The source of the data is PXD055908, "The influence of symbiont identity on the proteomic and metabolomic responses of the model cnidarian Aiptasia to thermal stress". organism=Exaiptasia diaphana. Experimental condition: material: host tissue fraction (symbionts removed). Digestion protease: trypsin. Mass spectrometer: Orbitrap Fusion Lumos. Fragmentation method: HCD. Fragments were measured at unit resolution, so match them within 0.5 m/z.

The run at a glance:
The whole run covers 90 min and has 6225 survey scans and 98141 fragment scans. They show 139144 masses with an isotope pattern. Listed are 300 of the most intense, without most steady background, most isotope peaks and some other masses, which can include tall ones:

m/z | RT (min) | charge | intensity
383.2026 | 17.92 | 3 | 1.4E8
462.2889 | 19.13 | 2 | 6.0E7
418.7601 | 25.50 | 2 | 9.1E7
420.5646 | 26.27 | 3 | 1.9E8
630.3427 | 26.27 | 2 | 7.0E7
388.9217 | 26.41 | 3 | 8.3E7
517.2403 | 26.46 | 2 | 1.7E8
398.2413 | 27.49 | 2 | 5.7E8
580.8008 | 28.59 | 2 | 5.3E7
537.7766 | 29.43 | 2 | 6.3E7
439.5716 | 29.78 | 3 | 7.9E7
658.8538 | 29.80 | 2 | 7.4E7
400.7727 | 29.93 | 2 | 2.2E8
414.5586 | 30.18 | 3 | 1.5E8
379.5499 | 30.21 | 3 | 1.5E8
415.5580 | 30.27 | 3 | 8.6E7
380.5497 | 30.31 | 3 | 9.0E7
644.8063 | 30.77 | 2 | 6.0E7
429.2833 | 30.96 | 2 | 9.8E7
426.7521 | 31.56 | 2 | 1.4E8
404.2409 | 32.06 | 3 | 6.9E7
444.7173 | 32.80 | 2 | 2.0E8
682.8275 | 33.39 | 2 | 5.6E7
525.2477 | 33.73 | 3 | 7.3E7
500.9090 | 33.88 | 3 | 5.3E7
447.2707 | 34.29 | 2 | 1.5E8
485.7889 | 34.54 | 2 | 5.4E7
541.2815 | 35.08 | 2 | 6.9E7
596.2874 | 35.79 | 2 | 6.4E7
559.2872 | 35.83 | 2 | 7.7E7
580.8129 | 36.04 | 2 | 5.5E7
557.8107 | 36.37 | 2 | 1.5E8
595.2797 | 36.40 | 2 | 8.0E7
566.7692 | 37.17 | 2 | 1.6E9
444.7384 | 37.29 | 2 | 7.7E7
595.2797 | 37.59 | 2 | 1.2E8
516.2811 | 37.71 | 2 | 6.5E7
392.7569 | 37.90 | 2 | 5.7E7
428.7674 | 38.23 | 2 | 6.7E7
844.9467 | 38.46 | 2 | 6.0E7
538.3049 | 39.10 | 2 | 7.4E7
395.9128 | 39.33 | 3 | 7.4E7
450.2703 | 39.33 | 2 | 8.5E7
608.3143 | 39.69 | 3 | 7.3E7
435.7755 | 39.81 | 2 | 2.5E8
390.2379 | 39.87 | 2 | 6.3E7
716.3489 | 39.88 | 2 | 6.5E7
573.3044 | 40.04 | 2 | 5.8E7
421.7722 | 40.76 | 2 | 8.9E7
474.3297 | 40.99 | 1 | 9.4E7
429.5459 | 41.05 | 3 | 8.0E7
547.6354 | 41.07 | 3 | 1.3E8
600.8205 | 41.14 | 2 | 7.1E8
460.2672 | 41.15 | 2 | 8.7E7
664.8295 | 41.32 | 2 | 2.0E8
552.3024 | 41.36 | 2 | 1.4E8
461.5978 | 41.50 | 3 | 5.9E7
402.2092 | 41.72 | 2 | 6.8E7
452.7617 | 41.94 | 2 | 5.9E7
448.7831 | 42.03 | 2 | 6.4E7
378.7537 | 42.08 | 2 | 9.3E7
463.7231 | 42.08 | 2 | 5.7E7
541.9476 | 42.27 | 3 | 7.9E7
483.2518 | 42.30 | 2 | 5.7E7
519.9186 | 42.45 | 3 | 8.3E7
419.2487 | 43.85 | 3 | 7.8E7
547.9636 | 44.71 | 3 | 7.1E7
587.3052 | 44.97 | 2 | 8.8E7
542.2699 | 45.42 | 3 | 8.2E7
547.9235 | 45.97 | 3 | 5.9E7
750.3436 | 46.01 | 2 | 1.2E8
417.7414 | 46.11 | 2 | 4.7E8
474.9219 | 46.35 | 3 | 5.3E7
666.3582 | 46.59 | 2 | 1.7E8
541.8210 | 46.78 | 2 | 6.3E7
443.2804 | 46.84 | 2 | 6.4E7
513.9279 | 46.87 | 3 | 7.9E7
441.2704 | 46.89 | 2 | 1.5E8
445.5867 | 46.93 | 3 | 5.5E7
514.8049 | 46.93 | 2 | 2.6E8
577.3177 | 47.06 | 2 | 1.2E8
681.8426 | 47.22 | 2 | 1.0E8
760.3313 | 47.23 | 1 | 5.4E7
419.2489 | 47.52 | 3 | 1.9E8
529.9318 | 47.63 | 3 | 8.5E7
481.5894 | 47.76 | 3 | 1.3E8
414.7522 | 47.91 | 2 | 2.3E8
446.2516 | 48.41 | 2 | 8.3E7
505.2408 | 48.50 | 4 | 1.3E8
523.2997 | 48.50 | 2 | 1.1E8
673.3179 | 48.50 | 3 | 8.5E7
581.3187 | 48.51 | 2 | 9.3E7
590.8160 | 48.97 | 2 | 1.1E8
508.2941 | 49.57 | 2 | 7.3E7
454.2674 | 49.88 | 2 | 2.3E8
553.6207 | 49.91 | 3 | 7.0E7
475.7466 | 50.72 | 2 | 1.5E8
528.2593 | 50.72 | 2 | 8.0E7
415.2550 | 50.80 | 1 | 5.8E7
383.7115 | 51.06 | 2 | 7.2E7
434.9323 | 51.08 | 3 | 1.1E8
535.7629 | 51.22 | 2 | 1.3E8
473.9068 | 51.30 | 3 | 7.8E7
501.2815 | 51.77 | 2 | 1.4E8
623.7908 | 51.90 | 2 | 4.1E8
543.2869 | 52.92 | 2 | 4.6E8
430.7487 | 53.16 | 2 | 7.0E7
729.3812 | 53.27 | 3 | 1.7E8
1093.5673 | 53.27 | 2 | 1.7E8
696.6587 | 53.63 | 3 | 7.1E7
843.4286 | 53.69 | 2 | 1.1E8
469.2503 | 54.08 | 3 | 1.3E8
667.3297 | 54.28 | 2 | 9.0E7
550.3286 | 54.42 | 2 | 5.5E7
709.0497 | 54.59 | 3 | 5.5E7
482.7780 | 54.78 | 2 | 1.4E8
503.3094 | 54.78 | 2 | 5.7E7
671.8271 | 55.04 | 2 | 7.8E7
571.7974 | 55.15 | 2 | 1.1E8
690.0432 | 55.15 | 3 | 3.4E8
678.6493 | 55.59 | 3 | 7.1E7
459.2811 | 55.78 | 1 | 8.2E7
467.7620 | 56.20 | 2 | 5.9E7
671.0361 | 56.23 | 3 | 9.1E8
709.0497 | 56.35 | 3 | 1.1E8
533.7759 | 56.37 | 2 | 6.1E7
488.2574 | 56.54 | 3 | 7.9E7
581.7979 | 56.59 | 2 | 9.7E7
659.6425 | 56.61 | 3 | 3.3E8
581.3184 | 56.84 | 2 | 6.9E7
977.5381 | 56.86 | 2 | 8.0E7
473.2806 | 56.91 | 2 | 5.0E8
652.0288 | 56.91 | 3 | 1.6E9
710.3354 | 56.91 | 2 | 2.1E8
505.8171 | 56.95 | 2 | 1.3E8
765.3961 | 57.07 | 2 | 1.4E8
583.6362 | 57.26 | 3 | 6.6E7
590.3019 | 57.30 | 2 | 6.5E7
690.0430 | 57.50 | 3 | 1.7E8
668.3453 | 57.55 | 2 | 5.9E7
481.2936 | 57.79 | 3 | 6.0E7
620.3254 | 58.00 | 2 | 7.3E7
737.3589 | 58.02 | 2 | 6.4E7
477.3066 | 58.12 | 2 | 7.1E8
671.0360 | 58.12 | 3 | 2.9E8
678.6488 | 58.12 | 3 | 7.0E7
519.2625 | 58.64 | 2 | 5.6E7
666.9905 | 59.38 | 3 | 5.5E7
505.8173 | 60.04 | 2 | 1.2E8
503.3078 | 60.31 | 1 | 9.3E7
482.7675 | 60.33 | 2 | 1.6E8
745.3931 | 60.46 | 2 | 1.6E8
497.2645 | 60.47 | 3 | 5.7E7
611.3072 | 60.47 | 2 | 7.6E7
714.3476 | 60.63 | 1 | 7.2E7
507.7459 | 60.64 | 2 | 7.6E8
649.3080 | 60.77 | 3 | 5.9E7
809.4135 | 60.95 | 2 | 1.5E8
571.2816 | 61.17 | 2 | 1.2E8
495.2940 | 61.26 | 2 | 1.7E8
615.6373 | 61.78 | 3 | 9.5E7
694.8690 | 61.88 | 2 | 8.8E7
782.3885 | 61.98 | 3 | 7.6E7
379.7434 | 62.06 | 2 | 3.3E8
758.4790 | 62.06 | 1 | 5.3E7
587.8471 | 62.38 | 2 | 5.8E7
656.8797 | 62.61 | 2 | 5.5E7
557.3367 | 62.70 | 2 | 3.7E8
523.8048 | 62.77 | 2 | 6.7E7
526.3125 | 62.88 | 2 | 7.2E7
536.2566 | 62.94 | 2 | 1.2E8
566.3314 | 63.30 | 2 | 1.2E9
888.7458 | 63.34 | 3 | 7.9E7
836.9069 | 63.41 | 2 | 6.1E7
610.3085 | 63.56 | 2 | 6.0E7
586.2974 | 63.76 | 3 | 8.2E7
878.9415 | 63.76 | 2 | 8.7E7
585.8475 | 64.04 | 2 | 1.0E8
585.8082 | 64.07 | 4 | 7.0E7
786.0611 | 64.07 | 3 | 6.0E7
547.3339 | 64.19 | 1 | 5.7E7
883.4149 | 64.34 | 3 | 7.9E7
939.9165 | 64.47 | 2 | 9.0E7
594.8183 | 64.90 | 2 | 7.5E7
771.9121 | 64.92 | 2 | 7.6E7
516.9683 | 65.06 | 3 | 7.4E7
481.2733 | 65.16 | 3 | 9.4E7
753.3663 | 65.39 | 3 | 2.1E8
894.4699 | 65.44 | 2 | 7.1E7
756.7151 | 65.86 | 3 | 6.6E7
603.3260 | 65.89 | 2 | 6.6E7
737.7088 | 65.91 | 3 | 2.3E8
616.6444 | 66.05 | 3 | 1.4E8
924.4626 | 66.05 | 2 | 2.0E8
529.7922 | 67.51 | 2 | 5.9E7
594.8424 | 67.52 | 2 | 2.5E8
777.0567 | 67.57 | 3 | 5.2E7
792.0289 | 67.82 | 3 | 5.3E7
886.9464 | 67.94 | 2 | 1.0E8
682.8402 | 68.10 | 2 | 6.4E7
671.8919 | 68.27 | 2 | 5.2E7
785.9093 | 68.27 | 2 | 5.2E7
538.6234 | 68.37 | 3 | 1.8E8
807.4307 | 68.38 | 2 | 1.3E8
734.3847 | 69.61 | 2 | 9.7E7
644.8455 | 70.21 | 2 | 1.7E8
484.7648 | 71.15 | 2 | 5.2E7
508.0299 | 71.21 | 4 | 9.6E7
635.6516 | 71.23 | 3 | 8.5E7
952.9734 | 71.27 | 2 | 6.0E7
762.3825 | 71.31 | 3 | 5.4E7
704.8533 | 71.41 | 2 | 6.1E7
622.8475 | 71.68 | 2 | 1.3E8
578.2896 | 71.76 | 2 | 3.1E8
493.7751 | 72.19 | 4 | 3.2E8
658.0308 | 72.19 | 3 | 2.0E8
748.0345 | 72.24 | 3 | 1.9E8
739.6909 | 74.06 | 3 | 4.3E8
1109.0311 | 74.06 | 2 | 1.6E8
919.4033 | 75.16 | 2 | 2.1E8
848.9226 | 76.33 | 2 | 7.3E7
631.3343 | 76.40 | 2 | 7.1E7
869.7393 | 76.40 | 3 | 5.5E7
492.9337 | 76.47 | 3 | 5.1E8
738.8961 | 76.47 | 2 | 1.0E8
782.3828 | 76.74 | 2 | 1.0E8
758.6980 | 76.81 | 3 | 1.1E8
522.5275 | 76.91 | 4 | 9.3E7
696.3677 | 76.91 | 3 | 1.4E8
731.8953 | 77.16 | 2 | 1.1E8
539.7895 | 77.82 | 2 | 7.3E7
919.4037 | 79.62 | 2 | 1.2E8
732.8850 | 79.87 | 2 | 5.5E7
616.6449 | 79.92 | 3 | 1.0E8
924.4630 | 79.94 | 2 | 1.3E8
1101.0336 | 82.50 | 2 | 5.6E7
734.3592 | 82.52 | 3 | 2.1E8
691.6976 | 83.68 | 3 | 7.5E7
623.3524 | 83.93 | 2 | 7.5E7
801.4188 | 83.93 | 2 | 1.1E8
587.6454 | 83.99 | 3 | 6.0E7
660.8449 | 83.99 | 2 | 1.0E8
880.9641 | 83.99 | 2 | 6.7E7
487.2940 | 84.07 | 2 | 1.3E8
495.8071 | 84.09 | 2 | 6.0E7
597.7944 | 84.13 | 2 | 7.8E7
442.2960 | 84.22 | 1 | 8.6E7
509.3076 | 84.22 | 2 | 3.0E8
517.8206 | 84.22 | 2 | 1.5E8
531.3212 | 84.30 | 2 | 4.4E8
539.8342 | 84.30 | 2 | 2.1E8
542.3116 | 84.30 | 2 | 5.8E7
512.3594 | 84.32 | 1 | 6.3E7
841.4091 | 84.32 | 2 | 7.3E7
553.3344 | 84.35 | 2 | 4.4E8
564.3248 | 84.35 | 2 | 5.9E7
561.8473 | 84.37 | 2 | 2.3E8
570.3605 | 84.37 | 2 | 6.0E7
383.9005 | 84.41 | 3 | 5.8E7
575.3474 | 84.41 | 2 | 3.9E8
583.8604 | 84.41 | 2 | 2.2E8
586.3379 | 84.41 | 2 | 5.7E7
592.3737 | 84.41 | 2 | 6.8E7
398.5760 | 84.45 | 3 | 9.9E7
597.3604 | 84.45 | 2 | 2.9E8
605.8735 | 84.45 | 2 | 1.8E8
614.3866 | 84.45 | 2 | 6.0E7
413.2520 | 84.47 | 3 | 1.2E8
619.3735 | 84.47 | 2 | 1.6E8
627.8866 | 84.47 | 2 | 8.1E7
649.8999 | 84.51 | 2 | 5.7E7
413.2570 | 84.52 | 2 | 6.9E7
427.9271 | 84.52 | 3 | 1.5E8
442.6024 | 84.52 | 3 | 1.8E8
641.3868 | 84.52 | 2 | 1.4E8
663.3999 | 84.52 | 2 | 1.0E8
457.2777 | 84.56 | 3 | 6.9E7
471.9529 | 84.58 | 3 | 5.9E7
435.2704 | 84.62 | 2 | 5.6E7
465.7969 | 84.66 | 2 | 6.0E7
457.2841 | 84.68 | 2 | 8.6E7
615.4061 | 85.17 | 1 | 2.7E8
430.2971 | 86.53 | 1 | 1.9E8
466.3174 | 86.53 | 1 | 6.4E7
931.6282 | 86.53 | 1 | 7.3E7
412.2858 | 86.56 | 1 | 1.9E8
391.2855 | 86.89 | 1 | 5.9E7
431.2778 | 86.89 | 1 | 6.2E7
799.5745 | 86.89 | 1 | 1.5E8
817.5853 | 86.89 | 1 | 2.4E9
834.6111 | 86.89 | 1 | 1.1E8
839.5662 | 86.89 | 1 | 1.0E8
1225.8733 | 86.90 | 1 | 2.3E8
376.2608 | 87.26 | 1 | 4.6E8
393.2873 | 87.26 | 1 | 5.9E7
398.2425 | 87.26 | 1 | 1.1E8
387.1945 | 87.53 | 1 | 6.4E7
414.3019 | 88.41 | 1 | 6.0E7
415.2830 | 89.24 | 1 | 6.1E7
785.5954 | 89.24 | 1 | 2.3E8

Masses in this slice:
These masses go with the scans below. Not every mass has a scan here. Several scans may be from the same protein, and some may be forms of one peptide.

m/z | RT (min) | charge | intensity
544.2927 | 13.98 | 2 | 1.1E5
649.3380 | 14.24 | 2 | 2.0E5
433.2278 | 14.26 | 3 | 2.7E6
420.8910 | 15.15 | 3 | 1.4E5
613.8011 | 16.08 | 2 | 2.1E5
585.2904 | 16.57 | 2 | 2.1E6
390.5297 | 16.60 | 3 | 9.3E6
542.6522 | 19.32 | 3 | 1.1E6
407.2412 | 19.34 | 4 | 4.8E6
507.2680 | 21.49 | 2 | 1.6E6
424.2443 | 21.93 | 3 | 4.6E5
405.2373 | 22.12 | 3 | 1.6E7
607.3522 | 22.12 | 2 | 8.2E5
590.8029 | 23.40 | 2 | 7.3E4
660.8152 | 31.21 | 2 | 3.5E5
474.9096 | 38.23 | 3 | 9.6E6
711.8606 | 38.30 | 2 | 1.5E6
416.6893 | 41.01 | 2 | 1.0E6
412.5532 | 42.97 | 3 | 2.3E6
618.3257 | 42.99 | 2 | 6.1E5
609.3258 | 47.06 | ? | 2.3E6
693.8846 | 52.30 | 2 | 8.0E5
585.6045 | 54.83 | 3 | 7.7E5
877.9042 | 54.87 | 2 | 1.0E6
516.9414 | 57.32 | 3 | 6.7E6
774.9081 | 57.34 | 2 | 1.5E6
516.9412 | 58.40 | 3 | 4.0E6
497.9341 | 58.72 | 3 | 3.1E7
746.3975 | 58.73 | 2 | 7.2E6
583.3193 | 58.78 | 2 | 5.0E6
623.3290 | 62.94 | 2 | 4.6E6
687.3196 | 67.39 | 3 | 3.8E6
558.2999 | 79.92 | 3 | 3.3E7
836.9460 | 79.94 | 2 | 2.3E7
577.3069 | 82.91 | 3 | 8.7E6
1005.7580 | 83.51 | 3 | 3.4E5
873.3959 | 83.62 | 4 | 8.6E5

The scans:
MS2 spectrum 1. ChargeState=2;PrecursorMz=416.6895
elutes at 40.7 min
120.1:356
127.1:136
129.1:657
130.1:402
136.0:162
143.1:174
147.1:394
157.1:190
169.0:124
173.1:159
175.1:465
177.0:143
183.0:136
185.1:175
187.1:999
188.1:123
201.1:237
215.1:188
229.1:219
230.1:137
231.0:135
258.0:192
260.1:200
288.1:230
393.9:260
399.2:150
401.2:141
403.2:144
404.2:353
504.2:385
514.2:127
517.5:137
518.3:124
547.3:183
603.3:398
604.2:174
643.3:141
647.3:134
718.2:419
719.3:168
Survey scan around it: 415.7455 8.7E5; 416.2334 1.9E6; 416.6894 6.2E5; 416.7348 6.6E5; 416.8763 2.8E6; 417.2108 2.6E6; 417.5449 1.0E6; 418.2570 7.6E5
Explained peaks: 129.1 [y1-H2O] | 147.1 [y1] | 169.0 [b2-H2O] | 187.1 [b2]
Candidate peptides:
- DAGESEPK - 0.20
- DPTNPC(+57.02)K isolated at M+1 - 0.20
Another sequence also explains some of the peaks.

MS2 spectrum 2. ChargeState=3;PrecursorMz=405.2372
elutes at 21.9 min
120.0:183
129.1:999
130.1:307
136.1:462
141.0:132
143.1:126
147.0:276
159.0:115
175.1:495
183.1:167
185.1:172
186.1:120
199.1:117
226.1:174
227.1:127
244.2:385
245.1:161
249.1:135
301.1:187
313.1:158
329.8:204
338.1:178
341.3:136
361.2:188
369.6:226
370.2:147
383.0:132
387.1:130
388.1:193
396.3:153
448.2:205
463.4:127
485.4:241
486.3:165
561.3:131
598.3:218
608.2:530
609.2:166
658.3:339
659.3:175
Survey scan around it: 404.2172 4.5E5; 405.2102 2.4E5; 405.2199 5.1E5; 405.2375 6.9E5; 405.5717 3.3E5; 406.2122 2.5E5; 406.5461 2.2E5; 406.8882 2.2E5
Explained peaks: 120.0 [imm F] | 129.1 [y1-H2O] | 147.0 [y1] | 226.1 [b2-H2O or y2-H2O] | 244.2 [y2] | 301.1 [y3] | 313.1 [a3] | 329.8 [y6++] | 341.3 [b3] | 448.2 [y4] | 561.3 [y5] | 658.3 [y6] | 659.3 [y6 isotope]
Candidate peptides:
- KDPSKPLFGPK - 0.99

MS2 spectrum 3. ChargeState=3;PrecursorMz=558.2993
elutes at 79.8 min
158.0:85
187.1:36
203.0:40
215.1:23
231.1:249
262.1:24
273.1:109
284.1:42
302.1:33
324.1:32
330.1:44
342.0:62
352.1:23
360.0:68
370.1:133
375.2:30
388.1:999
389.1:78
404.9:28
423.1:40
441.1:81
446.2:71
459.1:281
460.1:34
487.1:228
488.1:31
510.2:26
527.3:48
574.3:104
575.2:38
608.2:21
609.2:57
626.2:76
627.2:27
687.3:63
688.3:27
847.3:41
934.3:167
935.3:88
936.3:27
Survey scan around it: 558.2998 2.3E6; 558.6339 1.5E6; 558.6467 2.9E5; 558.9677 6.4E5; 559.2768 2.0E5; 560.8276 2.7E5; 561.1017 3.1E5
Explained peaks: 158.0 [y1-NH3] | 262.1 [y2] | 324.1 [b3-H2O] | 342.0 [b3] | 370.1 [b7++] | 375.2 [y3] | 446.2 [y4] | 459.1 [y8-NH3++ or y8-H2O++] | 510.2 [b5-NH3] | 527.3 [b5] | 574.3 [y5] | 575.2 [y5 isotope] | 608.2 [b6-H2O] | 609.2 [b6-NH3] | 626.2 [b6] | 627.2 [b6 isotope] | 687.3 [y6] | 688.3 [y6 isotope] | 847.3 [y7] | 934.3 [y8] | 935.3 [y8 isotope]
Candidate peptides:
- QNVGQVISC(+57.02)LQALSR - 0.99

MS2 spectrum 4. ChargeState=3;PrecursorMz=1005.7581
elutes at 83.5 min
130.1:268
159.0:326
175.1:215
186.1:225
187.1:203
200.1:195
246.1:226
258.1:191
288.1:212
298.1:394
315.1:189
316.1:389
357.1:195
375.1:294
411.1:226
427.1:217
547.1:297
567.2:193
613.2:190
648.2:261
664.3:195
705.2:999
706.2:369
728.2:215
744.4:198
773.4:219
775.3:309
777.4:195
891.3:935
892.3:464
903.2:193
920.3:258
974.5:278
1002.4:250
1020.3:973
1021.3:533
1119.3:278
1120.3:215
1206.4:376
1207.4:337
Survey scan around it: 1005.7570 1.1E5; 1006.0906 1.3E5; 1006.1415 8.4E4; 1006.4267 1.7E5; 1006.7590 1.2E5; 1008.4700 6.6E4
Explained peaks: 159.0 [imm W] | 175.1 [y1] | 246.1 [y2] | 288.1 [a2] | 316.1 [b2] | 357.1 [y3-H2O] | 375.1 [y3] | 427.1 [b3-H2O] | 547.1 [y5] | 648.2 [y6] | 705.2 [y7] | 706.2 [y7 isotope] | 891.3 [y8] | 892.3 [y8 isotope] | 903.2 [b8-NH3] | 920.3 [b8] | 1002.4 [y9-H2O] | 1020.3 [y9] | 1021.3 [y9 isotope] | 1119.3 [y10] | 1120.3 [y10 isotope] | 1206.4 [y11] | 1207.4 [y11 isotope]
Candidate peptides:
- EWEADAM(+15.99)AWVANM(+15.99)SGQSVEWGTGDEAR - 0.90

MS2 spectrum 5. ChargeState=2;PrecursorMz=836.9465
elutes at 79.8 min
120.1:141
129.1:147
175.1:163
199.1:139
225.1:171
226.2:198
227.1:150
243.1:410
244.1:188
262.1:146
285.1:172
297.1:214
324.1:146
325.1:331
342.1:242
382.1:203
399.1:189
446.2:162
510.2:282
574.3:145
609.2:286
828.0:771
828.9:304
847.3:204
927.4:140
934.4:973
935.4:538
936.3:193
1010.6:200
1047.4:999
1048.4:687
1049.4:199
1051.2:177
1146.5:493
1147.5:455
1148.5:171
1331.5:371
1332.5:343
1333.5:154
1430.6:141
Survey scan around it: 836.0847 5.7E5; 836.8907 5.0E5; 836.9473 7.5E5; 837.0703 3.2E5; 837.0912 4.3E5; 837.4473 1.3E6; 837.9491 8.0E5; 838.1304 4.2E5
The same neutral mass as scan 3, at another charge and at about the same time. Recurring here: scan 3's b3, y2, y4, y5, y7 and y8.
Explained peaks: 175.1 [y1] | 225.1 [b2-H2O] | 243.1 [b2] | 262.1 [y2] | 324.1 [b3-H2O] | 325.1 [b3-NH3] | 342.1 [b3] | 382.1 [b4-NH3] | 399.1 [b4] | 446.2 [y4] | 510.2 [b5-NH3] | 574.3 [y5] | 609.2 [b6-NH3] | 828.0 [parent-H2O++] | 847.3 [y7] | 934.4 [y8] | 935.4 [y8 isotope] | 1047.4 [y9] | 1048.4 [y9 isotope] | 1146.5 [y10] | 1331.5 [y12] | 1332.5 [y12 isotope] | 1430.6 [y13]
Candidate peptides:
- QNVGQVISC(+57.02)LQALSR - 0.99

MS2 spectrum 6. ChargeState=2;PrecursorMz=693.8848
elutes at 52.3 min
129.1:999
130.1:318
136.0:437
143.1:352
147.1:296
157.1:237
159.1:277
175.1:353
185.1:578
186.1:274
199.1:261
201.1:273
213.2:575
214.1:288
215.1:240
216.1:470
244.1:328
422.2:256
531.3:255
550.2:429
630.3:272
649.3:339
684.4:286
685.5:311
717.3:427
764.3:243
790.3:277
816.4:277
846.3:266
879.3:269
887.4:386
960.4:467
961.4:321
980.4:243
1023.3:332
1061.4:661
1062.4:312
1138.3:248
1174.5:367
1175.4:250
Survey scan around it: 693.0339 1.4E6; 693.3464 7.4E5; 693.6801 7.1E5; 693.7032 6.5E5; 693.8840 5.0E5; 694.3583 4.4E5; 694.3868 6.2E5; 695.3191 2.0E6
Explained peaks: 157.1 [y1-H2O] | 175.1 [y1] | 185.1 [a2] | 213.2 [b2] | 531.3 [y4] | 630.3 [y5] | 717.3 [y6] | 846.3 [y7] | 960.4 [y8] | 961.4 [y8 isotope] | 1061.4 [y9] | 1062.4 [y9 isotope] | 1174.5 [y10] | 1175.4 [y10 isotope]
Candidate peptides:
- VLLTNESVINER - 0.99

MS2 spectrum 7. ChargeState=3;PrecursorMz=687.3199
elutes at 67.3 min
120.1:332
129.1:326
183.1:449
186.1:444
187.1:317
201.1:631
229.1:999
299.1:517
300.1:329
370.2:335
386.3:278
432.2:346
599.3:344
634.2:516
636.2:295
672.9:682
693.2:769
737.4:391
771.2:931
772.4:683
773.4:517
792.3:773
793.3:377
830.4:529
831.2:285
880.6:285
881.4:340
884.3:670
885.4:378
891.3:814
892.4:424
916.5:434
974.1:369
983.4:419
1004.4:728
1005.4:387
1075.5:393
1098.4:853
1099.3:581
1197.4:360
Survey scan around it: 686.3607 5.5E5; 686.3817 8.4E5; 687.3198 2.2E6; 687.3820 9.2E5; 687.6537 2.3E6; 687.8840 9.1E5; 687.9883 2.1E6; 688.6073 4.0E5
Explained peaks: 120.1 [imm F] | 229.1 [b2] | 386.3 [y6++] | 432.2 [y3] | 599.3 [y10++] | 634.2 [y5] | 636.2 [b12-H2O++] | 672.9 [y11++] | 737.4 [y12++] | 771.2 [y6] | 830.4 [y14++] | 880.6 [y15++] | 884.3 [y7] | 885.4 [y7 isotope] | 916.5 [y16++] | 974.1 [y17++] | 983.4 [y8] | 1098.4 [y9] | 1099.3 [y9 isotope] | 1197.4 [y10]
Candidate peptides:
- LDATDAEFVDVIHSDC(+57.02)PR - 0.99

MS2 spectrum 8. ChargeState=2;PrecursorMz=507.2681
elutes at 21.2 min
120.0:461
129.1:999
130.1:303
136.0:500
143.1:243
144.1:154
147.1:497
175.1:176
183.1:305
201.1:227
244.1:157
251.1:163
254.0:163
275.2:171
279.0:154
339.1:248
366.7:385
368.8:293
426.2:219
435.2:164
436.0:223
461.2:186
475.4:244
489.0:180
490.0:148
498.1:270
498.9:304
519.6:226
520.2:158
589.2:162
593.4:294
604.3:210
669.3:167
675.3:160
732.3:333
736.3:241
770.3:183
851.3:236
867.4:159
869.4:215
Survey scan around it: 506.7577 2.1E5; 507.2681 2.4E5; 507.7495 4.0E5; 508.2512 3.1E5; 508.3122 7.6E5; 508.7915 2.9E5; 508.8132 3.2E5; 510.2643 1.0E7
Explained peaks: 129.1 [y1-H2O] | 147.1 [y1] | 254.0 [a3] | 275.2 [y2] | 339.1 [b4] | 366.7 [y7++] | 604.3 [y5] | 675.3 [y6] | 732.3 [y7] | 867.4 [b9]
Candidate peptides:
- (-17.03)-QGIGAEAEKK - 0.95

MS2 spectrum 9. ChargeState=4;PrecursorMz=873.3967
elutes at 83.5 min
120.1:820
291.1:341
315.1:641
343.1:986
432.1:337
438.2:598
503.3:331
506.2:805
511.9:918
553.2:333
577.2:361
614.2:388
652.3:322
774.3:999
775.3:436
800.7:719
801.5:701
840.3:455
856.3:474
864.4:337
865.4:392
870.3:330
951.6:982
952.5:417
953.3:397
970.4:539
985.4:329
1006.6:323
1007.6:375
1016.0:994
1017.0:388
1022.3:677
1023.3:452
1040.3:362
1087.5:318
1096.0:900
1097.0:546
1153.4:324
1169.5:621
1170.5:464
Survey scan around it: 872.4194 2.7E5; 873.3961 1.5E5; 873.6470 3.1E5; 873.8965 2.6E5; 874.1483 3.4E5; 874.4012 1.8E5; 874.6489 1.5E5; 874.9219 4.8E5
Explained peaks: 120.1 [imm F] | 291.1 [y3] | 438.2 [y4] | 553.2 [y5] | 577.2 [b11++ or y15+++] | 652.3 [y6] | 840.3 [b8] | 865.4 [y15++] | 870.3 [y8] | 951.6 [y17++] | 985.4 [y9] | 1016.0 [y18++] | 1040.3 [b10] | 1096.0 [y19++] | 1153.4 [b11] | 1169.5 [y20++]
Candidate peptides:
- QTSHPM(+15.99)AAISIFC(+57.02)EGDEPQDFKDAFVDFGSK - 0.98

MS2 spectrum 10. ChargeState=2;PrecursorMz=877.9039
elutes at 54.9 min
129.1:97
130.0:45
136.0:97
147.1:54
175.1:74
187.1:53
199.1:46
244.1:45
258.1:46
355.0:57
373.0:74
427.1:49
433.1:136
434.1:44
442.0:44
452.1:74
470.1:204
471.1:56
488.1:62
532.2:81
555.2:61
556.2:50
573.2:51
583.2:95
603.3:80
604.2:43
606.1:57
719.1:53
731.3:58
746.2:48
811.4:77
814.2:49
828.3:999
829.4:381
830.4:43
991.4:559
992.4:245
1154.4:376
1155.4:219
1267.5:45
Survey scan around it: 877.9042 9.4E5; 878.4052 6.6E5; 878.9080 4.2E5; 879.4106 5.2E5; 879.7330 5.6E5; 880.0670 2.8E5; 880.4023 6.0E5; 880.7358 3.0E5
Explained peaks: 136.0 [imm Y] | 175.1 [y1] | 187.1 [b2] | 244.1 [y2-H2O] | 258.1 [b3] | 355.0 [b4-H2O] | 373.0 [b4] | 433.1 [y4] | 434.1 [y4 isotope] | 470.1 [b5-H2O] | 488.1 [b5] | 532.2 [y5] | 573.2 [a6] | 583.2 [b6-H2O] | 603.3 [y6] | 731.3 [y7] | 746.2 [b7-H2O] | 811.4 [y8-NH3] | 828.3 [y8] | 829.4 [y8 isotope] | 991.4 [y9] | 992.4 [y9 isotope] | 1154.4 [y10] | 1155.4 [y10 isotope] | 1267.5 [y11]
Candidate peptides:
- EGADDLYYPQAVGNSR - 0.99

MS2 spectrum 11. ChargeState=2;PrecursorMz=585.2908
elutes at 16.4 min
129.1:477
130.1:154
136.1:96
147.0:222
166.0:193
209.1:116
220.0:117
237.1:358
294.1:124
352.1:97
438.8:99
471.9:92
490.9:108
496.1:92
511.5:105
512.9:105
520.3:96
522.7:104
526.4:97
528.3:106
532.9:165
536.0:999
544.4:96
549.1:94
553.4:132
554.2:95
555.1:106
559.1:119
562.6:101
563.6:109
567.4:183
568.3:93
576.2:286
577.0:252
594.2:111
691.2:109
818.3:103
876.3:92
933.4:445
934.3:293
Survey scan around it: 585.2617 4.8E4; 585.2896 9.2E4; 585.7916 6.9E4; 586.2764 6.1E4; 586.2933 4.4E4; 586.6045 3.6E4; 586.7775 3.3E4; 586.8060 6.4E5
Explained peaks: 129.1 [y1-H2O] | 147.0 [y1] | 209.1 [a2] | 237.1 [b2] | 294.1 [y2] | 352.1 [b3] | 536.0 [y9++] | 594.2 [b5] | 691.2 [b6] | 818.3 [y7] | 876.3 [b8] | 933.4 [y8] | 934.3 [y8 isotope]
Candidate peptides:
- VHDQNPNAFK - 0.99

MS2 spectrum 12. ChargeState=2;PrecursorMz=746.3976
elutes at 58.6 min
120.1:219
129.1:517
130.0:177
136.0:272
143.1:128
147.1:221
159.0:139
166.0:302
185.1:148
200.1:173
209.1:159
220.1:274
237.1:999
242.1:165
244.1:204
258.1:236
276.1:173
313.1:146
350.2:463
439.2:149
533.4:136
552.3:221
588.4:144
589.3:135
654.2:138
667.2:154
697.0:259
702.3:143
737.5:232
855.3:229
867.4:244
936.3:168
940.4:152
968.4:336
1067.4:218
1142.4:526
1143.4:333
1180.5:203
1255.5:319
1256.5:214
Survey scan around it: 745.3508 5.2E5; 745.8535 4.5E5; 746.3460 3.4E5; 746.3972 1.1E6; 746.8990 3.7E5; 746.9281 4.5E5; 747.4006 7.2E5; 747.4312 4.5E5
Explained peaks: 120.1 [imm F] | 129.1 [y1-H2O] | 136.0 [imm Y] | 147.1 [y1] | 209.1 [a2] | 220.1 [b2-NH3] | 237.1 [b2] | 258.1 [y2-H2O] | 276.1 [y2] | 350.2 [b3] | 439.2 [y3] | 552.3 [y4] | 667.2 [y5] | 697.0 [y11++] | 737.5 [parent-H2O++] | 867.4 [y7] | 940.4 [b8] | 1142.4 [y9] | 1143.4 [y9 isotope] | 1255.5 [y10] | 1256.5 [y10 isotope]
Candidate peptides:
- VHIFQTVDLYEK - 0.99

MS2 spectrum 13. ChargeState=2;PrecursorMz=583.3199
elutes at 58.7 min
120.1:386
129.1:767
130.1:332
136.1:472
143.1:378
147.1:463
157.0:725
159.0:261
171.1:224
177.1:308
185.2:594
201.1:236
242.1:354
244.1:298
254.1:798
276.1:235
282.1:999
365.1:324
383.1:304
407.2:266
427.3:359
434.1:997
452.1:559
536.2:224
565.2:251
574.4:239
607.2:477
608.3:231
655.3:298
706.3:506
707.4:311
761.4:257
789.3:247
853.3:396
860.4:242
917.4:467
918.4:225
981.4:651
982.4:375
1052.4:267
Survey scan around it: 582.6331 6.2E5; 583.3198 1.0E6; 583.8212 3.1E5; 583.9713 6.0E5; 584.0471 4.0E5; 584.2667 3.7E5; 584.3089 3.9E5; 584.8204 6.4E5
Explained peaks: 120.1 [imm F] | 129.1 [y1-H2O] | 147.1 [y1] | 157.0 [a2] | 185.2 [b2] | 242.1 [b3] | 407.2 [y3] | 427.3 [y7++] | 536.2 [y4] | 574.4 [parent-H2O++] | 607.2 [y5] | 608.3 [y5 isotope] | 706.3 [y6] | 853.3 [y7] | 981.4 [y9] | 982.4 [y9 isotope] | 1052.4 [y10]
Candidate peptides:
- LAGAM(+15.99)VAEFIK - 0.98

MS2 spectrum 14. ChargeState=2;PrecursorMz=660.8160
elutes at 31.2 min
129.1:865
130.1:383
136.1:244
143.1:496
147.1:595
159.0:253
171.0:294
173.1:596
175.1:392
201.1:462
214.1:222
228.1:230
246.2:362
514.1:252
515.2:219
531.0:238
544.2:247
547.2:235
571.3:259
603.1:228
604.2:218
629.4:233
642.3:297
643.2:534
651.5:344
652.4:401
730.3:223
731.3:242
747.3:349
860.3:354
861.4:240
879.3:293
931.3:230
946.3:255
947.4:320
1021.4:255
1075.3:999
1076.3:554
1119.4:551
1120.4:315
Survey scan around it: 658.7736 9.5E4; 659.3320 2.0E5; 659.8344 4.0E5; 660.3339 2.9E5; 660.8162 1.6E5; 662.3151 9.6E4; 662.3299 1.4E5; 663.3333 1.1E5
Explained peaks: 175.1 [y1] | 651.5 [parent-H2O++] | 731.3 [y7] | 860.3 [y8] | 861.4 [y8 isotope]
Candidate peptides:
- QTAC(+57.02)EESAIGVR - 0.65

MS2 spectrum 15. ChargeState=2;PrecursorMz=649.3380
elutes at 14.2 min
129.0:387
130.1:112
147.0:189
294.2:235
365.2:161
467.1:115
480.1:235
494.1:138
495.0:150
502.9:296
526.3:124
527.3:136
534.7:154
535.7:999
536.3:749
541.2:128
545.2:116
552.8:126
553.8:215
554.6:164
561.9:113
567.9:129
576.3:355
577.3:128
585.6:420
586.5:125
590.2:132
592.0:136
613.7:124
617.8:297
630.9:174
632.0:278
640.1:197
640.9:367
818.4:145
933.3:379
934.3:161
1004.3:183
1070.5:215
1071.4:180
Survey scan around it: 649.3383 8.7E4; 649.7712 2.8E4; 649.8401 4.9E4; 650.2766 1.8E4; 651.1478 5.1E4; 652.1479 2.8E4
Relative to scan 11, this peptide measures about 128.09 Da heavier. Recurring here: scan 11's y1, y2, y7, y8 and y9++. Shifted by that mass: that scan's b3 to 480.1 (b4 here), b8 to 1004.3 (b9 here).
Explained peaks: 129.0 [y1-H2O] | 147.0 [y1] | 294.2 [y2] | 365.2 [y3 or b3] | 467.1 [y8++ or b8++] | 480.1 [b4] | 502.9 [b9++] | 535.7 [y9++] | 576.3 [y5] | 577.3 [y5 isotope] | 585.6 [y10++] | 590.2 [b5-H2O] | 640.1 [parent-H2O++] | 818.4 [y7] | 933.3 [y8] | 934.3 [y8 isotope] | 1004.3 [b9] | 1070.5 [y9] | 1071.4 [y9 isotope]
Candidate peptides:
- KVHDQNPNAFK - 0.99

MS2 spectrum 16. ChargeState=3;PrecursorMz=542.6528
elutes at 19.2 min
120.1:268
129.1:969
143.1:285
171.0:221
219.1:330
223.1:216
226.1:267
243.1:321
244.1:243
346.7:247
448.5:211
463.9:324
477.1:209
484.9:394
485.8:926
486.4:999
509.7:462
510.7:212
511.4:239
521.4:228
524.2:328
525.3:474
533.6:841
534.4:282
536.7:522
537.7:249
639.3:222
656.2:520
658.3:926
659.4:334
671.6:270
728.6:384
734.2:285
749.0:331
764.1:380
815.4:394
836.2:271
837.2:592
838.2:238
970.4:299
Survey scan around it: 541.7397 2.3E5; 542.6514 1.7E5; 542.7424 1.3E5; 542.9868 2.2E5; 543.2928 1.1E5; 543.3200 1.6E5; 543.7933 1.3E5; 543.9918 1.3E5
Explained peaks: 120.1 [imm F] | 129.1 [y1-H2O] | 143.1 [a2 or b3++] | 171.0 [b2] | 226.1 [y2-H2O] | 477.1 [y9-NH3++ or y9-H2O++] | 484.9 [b9++] | 485.8 [y9++] | 509.7 [y14+++] | 524.2 [b10-H2O++ or b5-NH3] | 533.6 [b10++] | 536.7 [parent-H2O+++] | 639.3 [b6-NH3] | 656.2 [b6] | 658.3 [y6] | 659.4 [y6 isotope] | 671.6 [y12++] | 728.6 [y13++] | 764.1 [y14++] | 970.4 [y9]
Candidate peptides:
- VANKKDPSKPLFGPK - 0.99

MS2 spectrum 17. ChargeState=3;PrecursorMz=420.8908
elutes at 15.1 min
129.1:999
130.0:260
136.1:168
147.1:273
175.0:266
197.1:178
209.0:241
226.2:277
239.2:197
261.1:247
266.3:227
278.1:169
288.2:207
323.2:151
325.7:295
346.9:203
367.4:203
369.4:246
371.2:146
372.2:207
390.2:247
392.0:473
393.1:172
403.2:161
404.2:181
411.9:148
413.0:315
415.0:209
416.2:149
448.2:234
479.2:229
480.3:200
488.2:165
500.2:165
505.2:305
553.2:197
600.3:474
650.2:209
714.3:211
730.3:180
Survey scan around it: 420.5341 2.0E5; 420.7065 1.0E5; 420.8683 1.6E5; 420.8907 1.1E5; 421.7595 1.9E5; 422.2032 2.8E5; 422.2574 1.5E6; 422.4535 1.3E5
Explained peaks: 175.0 [y1] | 266.3 [y4++] | 288.2 [y2] | 367.4 [y6++] | 371.2 [a3] | 730.3 [b6]
Candidate peptides:
- LREESDDKIR - 0.85

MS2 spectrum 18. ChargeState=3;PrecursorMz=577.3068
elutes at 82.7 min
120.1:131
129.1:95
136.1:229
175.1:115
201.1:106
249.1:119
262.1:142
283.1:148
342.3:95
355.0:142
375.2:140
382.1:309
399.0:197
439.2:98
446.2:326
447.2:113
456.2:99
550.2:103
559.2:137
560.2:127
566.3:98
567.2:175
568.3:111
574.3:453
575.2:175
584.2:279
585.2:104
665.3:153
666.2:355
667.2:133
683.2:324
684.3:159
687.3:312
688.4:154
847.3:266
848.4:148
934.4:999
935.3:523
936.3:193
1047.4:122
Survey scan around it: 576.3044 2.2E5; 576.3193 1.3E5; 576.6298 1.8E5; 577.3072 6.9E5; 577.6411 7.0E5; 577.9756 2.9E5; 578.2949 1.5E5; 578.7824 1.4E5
Explained peaks: 175.1 [y1] | 262.1 [y2] | 283.1 [b2-NH3] | 342.3 [b6++] | 375.2 [y3] | 382.1 [b3-NH3] | 399.0 [b3] | 446.2 [y4] | 447.2 [y4 isotope] | 456.2 [b4] | 566.3 [b5-H2O] | 567.2 [b5-NH3] | 574.3 [y5] | 575.2 [y5 isotope] | 584.2 [b5] | 585.2 [b5 isotope] | 665.3 [b6-H2O] | 666.2 [y12++ or b6-NH3] | 683.2 [b6] | 684.3 [b6 isotope] | 687.3 [y6] | 688.4 [y6 isotope] | 847.3 [y7] | 848.4 [y7 isotope] | 934.4 [y8] | 935.3 [y8 isotope] | 1047.4 [y9]
Candidate peptides:
- (+57.02)-QNVGQVISC(+57.02)LQALSR - 0.45

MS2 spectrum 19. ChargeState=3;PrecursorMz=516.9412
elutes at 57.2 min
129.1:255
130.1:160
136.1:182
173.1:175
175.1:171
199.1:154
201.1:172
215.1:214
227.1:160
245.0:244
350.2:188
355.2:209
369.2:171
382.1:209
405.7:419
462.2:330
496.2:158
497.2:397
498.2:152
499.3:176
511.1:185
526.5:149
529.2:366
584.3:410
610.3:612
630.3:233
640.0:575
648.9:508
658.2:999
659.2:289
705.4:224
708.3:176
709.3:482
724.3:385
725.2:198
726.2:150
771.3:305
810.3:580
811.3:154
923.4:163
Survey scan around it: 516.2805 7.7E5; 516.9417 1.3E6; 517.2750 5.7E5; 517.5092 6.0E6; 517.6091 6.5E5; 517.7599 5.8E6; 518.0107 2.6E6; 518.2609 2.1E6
Compared with scan 12, this peptide measures about 57.02 Da heavier. The peaks in common include that scan's b3. Moved by the same mass: scan 12's y3 to 496.2, y5 to 724.3.
Explained peaks: 129.1 [y1-H2O] | 136.1 [imm Y] | 350.2 [b3] | 496.2 [y3] | 497.2 [b4] | 498.2 [b4 isotope] | 511.1 [parent-H2O+++] | 708.3 [b6-H2O] | 724.3 [y5]
Candidate peptides:
- VHIFQTVDLYE(+57.02)K - 0.55
- VHIFQTVD(+57.02)LYEK - 0.15
Positional isomers that this scan does not fully resolve.

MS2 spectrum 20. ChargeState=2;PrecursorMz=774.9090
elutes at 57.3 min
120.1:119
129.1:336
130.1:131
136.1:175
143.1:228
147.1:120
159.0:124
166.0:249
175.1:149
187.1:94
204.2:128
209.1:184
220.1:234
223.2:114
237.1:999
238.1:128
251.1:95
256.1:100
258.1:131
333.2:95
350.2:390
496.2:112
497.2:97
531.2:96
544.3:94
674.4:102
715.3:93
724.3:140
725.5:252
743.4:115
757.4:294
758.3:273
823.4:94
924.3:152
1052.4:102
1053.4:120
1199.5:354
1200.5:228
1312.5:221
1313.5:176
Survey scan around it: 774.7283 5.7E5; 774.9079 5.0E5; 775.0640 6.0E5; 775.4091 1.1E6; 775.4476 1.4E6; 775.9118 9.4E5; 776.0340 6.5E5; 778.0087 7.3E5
Against scan 12, the neutral mass is about 57.02 Da heavier. Shared peaks include scan 12's b2, b3 and y1. Moved by the same mass: scan 12's y2 to 333.2, y3 to 496.2, y5 to 724.3, y7 to 924.3, y9 to 1199.5.
Explained peaks: 120.1 [imm F] | 129.1 [y1-H2O] | 136.1 [imm Y] | 147.1 [y1] | 209.1 [a2] | 237.1 [b2] | 333.2 [y2] | 350.2 [b3] | 496.2 [y3] | 724.3 [y5] | 725.5 [y11++] | 823.4 [y6] | 924.3 [y7] | 1052.4 [y8] | 1053.4 [b9] | 1199.5 [y9] | 1200.5 [y9 isotope] | 1312.5 [y10] | 1313.5 [y10 isotope]
Candidate peptides:
- VHIFQTVDLYE(+57.02)K - 0.70

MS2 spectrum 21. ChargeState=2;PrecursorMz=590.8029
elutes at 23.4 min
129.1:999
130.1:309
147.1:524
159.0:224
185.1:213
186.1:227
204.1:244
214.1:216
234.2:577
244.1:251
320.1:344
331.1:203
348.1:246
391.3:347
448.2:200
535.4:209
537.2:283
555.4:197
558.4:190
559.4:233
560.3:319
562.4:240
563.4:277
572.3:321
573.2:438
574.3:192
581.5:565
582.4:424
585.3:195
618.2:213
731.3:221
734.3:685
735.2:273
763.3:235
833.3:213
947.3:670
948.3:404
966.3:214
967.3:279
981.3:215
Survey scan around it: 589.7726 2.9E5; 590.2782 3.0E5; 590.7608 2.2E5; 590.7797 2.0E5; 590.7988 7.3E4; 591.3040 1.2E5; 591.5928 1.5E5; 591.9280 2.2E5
Explained peaks: 129.1 [y1-H2O] | 147.1 [y1] | 186.1 [a1] | 214.1 [b1] | 234.2 [y2] | 331.1 [y3-H2O] | 563.4 [y5] | 581.5 [parent-H2O++] | 618.2 [b4] | 731.3 [b5]
Candidate peptides:
- (+57.02)-RFQEITDSK - 0.75
- RFQE(+57.02)ITDSK - 0.10
Positional isomers that this scan does not fully resolve.

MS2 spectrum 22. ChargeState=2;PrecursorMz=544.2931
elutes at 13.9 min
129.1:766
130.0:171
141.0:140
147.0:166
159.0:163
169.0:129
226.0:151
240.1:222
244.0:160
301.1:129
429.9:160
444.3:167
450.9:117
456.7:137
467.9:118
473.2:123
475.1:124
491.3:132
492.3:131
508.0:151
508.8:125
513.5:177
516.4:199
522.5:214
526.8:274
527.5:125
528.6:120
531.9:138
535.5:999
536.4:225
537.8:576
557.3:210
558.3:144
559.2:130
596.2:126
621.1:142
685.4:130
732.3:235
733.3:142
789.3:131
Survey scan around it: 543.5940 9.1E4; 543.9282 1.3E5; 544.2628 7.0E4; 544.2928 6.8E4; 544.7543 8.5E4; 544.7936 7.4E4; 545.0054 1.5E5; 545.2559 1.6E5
Explained peaks: 129.1 [y1-H2O] | 147.0 [y1] | 226.0 [b2-NH3] | 475.1 [y4] | 535.5 [parent-H2O++] | 596.2 [b6-NH3] | 732.3 [y7] | 733.3 [y7 isotope]
Candidate peptides:
- (+57.02)-QGIGAEAEKK - 0.30
- QGIGAE(+57.02)AEKK - 0.05
Positional isomers that this scan does not fully resolve.

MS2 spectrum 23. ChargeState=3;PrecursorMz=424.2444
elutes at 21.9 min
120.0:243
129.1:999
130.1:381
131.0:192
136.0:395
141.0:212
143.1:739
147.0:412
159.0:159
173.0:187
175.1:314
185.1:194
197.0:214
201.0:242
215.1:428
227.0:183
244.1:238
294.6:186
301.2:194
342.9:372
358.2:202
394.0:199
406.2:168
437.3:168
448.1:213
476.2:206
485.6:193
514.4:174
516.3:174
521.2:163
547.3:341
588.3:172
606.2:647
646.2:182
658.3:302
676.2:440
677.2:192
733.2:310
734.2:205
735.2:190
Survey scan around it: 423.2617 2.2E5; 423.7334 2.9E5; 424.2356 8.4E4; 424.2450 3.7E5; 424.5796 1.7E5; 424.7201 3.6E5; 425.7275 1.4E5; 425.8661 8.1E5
Explained peaks: 120.0 [imm F] | 147.0 [y1] | 227.0 [y2-NH3] | 244.1 [y2] | 301.2 [y3] | 437.3 [y8++] | 448.1 [y4] | 485.6 [b8++ or y9++] | 514.4 [b9++] | 658.3 [y6]
Candidate peptides:
- (+57.02)-KDPSKPLFGPK - 0.45
- KD(+57.02)PSKPLFGPK - 0.20
- KDPSK(+57.02)PLFGPK - 0.05
Positional isomers that this scan does not fully resolve.

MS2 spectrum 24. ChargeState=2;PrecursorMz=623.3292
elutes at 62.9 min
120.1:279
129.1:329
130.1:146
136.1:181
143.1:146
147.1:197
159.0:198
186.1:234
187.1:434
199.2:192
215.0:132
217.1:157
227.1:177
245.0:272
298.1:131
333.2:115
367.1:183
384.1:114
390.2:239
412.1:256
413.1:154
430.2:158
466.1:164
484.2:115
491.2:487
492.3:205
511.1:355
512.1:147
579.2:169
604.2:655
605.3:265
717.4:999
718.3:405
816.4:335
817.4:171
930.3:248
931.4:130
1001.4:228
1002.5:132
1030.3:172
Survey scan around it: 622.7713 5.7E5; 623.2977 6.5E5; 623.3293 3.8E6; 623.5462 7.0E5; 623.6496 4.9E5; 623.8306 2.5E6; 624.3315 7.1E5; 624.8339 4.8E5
Explained peaks: 129.1 [y1-H2O] | 147.1 [y1] | 159.0 [imm W] | 217.1 [a2] | 227.1 [b2-H2O] | 245.0 [b2] | 298.1 [b3-H2O] | 333.2 [y2] | 390.2 [y3] | 412.1 [b4-H2O] | 430.2 [b4] | 491.2 [y4] | 492.3 [y4 isotope] | 511.1 [b5-H2O] | 604.2 [y5] | 605.3 [y5 isotope] | 717.4 [y6] | 718.3 [y6 isotope] | 816.4 [y7] | 817.4 [y7 isotope] | 930.3 [y8] | 931.4 [y8 isotope] | 1001.4 [y9] | 1002.5 [y9 isotope]
Candidate peptides:
- EDANVIITGWK - 0.99

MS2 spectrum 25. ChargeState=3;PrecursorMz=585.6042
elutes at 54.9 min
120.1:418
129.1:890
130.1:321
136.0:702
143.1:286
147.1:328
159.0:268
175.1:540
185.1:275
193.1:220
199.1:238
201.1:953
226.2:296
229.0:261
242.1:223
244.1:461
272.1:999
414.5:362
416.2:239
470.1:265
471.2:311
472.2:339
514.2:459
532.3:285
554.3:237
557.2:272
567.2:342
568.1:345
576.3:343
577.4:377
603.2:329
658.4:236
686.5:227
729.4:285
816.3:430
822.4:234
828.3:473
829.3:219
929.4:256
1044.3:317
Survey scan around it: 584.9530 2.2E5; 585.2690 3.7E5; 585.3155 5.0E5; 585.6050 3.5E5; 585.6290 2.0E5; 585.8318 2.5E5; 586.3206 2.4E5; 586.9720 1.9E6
Same neutral mass as scan 10, at another charge and at about the same time. The peaks in common include scan 10's y1, y5, y6 and y8.
Explained peaks: 136.0 [imm Y] | 159.0 [a2] | 175.1 [y1] | 414.5 [y8++] | 416.2 [y4-NH3] | 470.1 [b5-H2O] | 532.3 [y5] | 603.2 [y6] | 828.3 [y8] | 829.3 [y8 isotope]
Candidate peptides:
- EGADDLYYPQAVGNSR - 0.90

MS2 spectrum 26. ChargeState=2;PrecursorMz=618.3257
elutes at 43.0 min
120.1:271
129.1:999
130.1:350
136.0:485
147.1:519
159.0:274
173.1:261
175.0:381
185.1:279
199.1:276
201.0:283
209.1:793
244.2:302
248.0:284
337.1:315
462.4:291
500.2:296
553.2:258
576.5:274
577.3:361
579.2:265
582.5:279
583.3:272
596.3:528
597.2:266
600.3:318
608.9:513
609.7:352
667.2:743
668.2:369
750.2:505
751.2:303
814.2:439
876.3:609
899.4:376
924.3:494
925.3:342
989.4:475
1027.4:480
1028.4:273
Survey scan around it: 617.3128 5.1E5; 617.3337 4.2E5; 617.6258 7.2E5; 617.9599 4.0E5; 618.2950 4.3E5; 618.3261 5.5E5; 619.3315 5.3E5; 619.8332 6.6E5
Explained peaks: 120.1 [imm F] | 129.1 [y1-H2O] | 136.0 [imm Y] | 147.1 [y1] | 209.1 [b2] | 337.1 [b3] | 500.2 [b4] | 899.4 [y7] | 1027.4 [y8] | 1028.4 [y8 isotope]
Candidate peptides:
- AHQYFIESIK - 0.85

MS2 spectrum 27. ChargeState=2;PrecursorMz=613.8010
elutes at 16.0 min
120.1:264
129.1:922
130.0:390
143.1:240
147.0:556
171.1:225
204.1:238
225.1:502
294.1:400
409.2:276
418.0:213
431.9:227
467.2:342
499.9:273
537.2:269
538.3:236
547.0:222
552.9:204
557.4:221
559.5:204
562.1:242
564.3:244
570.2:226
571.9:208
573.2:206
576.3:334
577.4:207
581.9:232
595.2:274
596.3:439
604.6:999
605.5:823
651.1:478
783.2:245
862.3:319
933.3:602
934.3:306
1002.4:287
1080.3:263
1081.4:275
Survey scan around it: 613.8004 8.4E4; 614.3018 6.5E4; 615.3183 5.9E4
Against scan 11, the neutral mass is about 57.02 Da heavier. Shared peaks include scan 11's y1. Moved by the same mass, divided by the ion's charge: that scan's b3 to 409.2, b5 to 651.1, y9++ to 564.3.
Explained peaks: 120.1 [imm F] | 129.1 [y1-H2O] | 147.0 [y1] | 294.1 [y2 or b2] | 409.2 [b3] | 467.2 [y8++ or b8++] | 537.2 [b4] | 564.3 [y9++] | 576.3 [y5] | 604.6 [parent-H2O++] | 651.1 [b5] | 862.3 [b7] | 933.3 [y8 or b8] | 1080.3 [b9]
Candidate peptides:
- VH(+57.02)DQNPNAFK - 0.70

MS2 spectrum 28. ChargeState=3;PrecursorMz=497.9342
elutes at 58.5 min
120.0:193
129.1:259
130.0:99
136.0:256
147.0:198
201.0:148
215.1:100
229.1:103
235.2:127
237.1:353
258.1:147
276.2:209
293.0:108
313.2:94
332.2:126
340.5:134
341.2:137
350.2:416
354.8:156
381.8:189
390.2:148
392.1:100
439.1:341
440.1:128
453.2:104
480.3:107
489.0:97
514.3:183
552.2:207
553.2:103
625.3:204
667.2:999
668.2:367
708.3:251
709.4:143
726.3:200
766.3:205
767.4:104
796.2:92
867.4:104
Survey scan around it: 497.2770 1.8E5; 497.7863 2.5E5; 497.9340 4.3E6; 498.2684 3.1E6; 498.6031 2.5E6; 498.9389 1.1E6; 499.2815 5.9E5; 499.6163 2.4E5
The same neutral mass as scan 12, in a different charge state and at about the same time. The peaks in common include scan 12's b2, b3, y1, y2, y3, y4, y5 and y7.
Explained peaks: 120.0 [imm F] | 136.0 [imm Y] | 147.0 [y1] | 237.1 [b2] | 258.1 [y2-H2O] | 276.2 [y2] | 313.2 [b5++] | 332.2 [b3-H2O] | 350.2 [b3] | 354.8 [b6-H2O++] | 439.1 [y3] | 440.1 [y3 isotope] | 552.2 [y4] | 625.3 [b5] | 667.2 [y5] | 668.2 [y5 isotope] | 708.3 [b6-H2O] | 709.4 [b6-H2O isotope] | 726.3 [b6] | 766.3 [y6] | 767.4 [y6 isotope] | 867.4 [y7]
Candidate peptides:
- VHIFQTVDLYEK - 0.99

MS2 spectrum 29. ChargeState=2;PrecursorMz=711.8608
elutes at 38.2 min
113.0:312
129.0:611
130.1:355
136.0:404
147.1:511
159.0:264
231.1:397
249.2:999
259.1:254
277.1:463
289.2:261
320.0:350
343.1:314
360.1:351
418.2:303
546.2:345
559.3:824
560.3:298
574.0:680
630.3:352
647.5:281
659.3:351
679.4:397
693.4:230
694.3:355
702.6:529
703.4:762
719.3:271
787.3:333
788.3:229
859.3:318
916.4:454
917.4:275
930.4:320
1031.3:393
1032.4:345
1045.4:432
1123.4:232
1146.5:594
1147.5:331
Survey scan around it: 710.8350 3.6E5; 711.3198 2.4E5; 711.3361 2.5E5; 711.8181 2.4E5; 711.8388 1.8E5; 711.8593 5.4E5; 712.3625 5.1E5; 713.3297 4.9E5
Explained peaks: 129.0 [y1-H2O] | 147.1 [y1] | 249.2 [a2] | 259.1 [b2-H2O] | 277.1 [b2] | 289.2 [y3] | 360.1 [b3-H2O] | 418.2 [y4] | 546.2 [y5] | 574.0 [y10++] | 647.5 [y11++] | 659.3 [y6] | 702.6 [parent-H2O++] | 787.3 [y7] | 859.3 [b7-H2O] | 916.4 [y8] | 917.4 [y8 isotope] | 1045.4 [y9] | 1146.5 [y10] | 1147.5 [y10 isotope]
Candidate peptides:
- EFTEEQLKEAAK - 0.99

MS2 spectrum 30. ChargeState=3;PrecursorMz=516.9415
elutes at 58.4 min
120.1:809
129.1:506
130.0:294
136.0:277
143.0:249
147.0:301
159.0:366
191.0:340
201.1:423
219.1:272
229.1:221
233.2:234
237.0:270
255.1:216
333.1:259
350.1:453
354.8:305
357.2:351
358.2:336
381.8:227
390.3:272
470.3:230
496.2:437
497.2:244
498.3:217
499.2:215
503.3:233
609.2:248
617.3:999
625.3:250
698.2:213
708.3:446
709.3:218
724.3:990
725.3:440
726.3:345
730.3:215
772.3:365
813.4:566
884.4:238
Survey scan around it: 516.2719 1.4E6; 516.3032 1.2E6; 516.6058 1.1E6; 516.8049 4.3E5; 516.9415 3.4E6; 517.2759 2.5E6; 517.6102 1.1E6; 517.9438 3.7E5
Against scan 28, this peptide measures about 57.02 Da heavier. Recurring here: that scan's b2, b3, b5 and y1. Shifted by that mass: that scan's y2 to 333.1, y3 to 496.2, y4 to 609.2, y5 to 724.3.
Explained peaks: 120.1 [imm F] | 129.1 [y1-H2O] | 136.0 [imm Y] | 147.0 [y1] | 219.1 [b2-H2O] | 237.0 [b2] | 333.1 [y2] | 350.1 [b3] | 354.8 [b6-H2O++] | 496.2 [y3] | 609.2 [y4] | 625.3 [b5] | 724.3 [y5] | 725.3 [y5 isotope]
Candidate peptides:
- VHIFQTVDLYE(+57.02)K - 0.90

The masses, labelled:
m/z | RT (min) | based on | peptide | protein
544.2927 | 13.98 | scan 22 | (+57.02)-QGIGAEAEKK (only a guess) | Calponin-homology (CH) domain-containing protein (A0A913Y770), if the peptide is right
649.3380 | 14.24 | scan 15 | KVHDQNPNAFK | Calponin-homology (CH) domain-containing protein (A0A913Y770)
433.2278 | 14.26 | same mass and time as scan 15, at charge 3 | KVHDQNPNAFK | Calponin-homology (CH) domain-containing protein (A0A913Y770)
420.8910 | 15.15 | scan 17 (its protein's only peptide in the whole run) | LREESDDKIR | Centrosomal protein of 135 kDa (A0A913XK14) (rests on one peptide)
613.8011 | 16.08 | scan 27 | VH(+57.02)DQNPNAFK (uncertain) | Calponin-homology (CH) domain-containing protein (A0A913Y770), if the peptide is right
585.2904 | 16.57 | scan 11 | VHDQNPNAFK | Calponin-homology (CH) domain-containing protein (A0A913Y770)
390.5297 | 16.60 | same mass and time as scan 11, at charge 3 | VHDQNPNAFK | Calponin-homology (CH) domain-containing protein (A0A913Y770)
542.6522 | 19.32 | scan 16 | VANKKDPSKPLFGPK | Calponin-homology (CH) domain-containing protein (A0A913Y770)
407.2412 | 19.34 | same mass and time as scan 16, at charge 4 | VANKKDPSKPLFGPK | Calponin-homology (CH) domain-containing protein (A0A913Y770)
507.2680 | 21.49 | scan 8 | (-17.03)-QGIGAEAEKK | Calponin-homology (CH) domain-containing protein (A0A913Y770)
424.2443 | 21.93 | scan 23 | (+57.02)-KDPSKPLFGPK (only a guess) | Calponin-homology (CH) domain-containing protein (A0A913Y770), if the peptide is right
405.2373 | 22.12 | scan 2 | KDPSKPLFGPK | Calponin-homology (CH) domain-containing protein (A0A913Y770)
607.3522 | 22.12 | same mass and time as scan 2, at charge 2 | KDPSKPLFGPK | Calponin-homology (CH) domain-containing protein (A0A913Y770)
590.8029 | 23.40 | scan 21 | (+57.02)-RFQEITDSK (uncertain) | PLAT domain-containing protein (A0A913X1N5), if the peptide is right
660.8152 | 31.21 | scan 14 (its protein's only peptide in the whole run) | QTAC(+57.02)EESAIGVR (uncertain) | Uncharacterized protein (A0A913YUG8), if the peptide is right (rests on one peptide)
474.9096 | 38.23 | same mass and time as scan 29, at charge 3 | EFTEEQLKEAAK | Calponin-homology (CH) domain-containing protein (A0A913Y770)
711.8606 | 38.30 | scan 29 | EFTEEQLKEAAK | Calponin-homology (CH) domain-containing protein (A0A913Y770)
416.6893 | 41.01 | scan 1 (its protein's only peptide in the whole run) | DAGESEPK (only a guess) | Transcription initiation factor TFIID subunit 2 (A0A913XQQ1), if the peptide is right (rests on one peptide)
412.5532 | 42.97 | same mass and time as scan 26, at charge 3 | AHQYFIESIK | PLAT domain-containing protein (A0A913X1N5)
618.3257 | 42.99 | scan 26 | AHQYFIESIK | PLAT domain-containing protein (A0A913X1N5)
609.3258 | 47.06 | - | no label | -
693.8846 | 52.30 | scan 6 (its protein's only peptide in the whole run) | VLLTNESVINER | PX domain-containing protein (A0A913WNU3) (rests on one peptide)
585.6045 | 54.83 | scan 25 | EGADDLYYPQAVGNSR | PLAT domain-containing protein (A0A913X1N5)
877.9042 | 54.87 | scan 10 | EGADDLYYPQAVGNSR | PLAT domain-containing protein (A0A913X1N5)
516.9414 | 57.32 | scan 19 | VHIFQTVDLYE(+57.02)K (uncertain) | Calponin-homology (CH) domain-containing protein (A0A913Y770), if the peptide is right
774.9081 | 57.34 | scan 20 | VHIFQTVDLYE(+57.02)K (uncertain) | Calponin-homology (CH) domain-containing protein (A0A913Y770), if the peptide is right
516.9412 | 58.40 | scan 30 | VHIFQTVDLYE(+57.02)K | Calponin-homology (CH) domain-containing protein (A0A913Y770)
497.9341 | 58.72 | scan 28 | VHIFQTVDLYEK | Calponin-homology (CH) domain-containing protein (A0A913Y770)
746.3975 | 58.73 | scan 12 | VHIFQTVDLYEK | Calponin-homology (CH) domain-containing protein (A0A913Y770)
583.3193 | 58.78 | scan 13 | LAGAM(+15.99)VAEFIK | PLAT domain-containing protein (A0A913X1N5)
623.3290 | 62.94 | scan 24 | EDANVIITGWK | PLAT domain-containing protein (A0A913X1N5)
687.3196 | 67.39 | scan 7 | LDATDAEFVDVIHSDC(+57.02)PR | PLAT domain-containing protein (A0A913X1N5)
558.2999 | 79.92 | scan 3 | QNVGQVISC(+57.02)LQALSR | Calponin-homology (CH) domain-containing protein (A0A913Y770)
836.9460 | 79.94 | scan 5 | QNVGQVISC(+57.02)LQALSR | Calponin-homology (CH) domain-containing protein (A0A913Y770)
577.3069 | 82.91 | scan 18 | (+57.02)-QNVGQVISC(+57.02)LQALSR (only a guess) | Calponin-homology (CH) domain-containing protein (A0A913Y770), if the peptide is right
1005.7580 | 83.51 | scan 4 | EWEADAM(+15.99)AWVANM(+15.99)SGQSVEWGTGDEAR | Calponin-homology (CH) domain-containing protein (A0A913Y770)
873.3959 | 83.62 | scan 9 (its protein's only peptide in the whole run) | QTSHPM(+15.99)AAISIFC(+57.02)EGDEPQDFKDAFVDFGSK | Gelsolin-like domain-containing protein (A0A913XSL7) (rests on one peptide)

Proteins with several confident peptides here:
- Scans 2, 3, 4, 5, 8, 11, 12, 15, 16, 28, 29 and 30: 9 peptides of Calponin-homology (CH) domain-containing protein (A0A913Y770). These scans cover residues 9-18, 26-52, 81-91, 111-152 and 160-171 of its 174 residues. Scans 18, 19, 20, 22, 23 and 27 may belong here too.
- Scans 7, 10, 13, 24, 25 and 26: 5 peptides of PLAT domain-containing protein (A0A913X1N5). These scans cover residues 149-186, 248-265 and 310-319 of its 538 residues. Scan 21 may belong here too.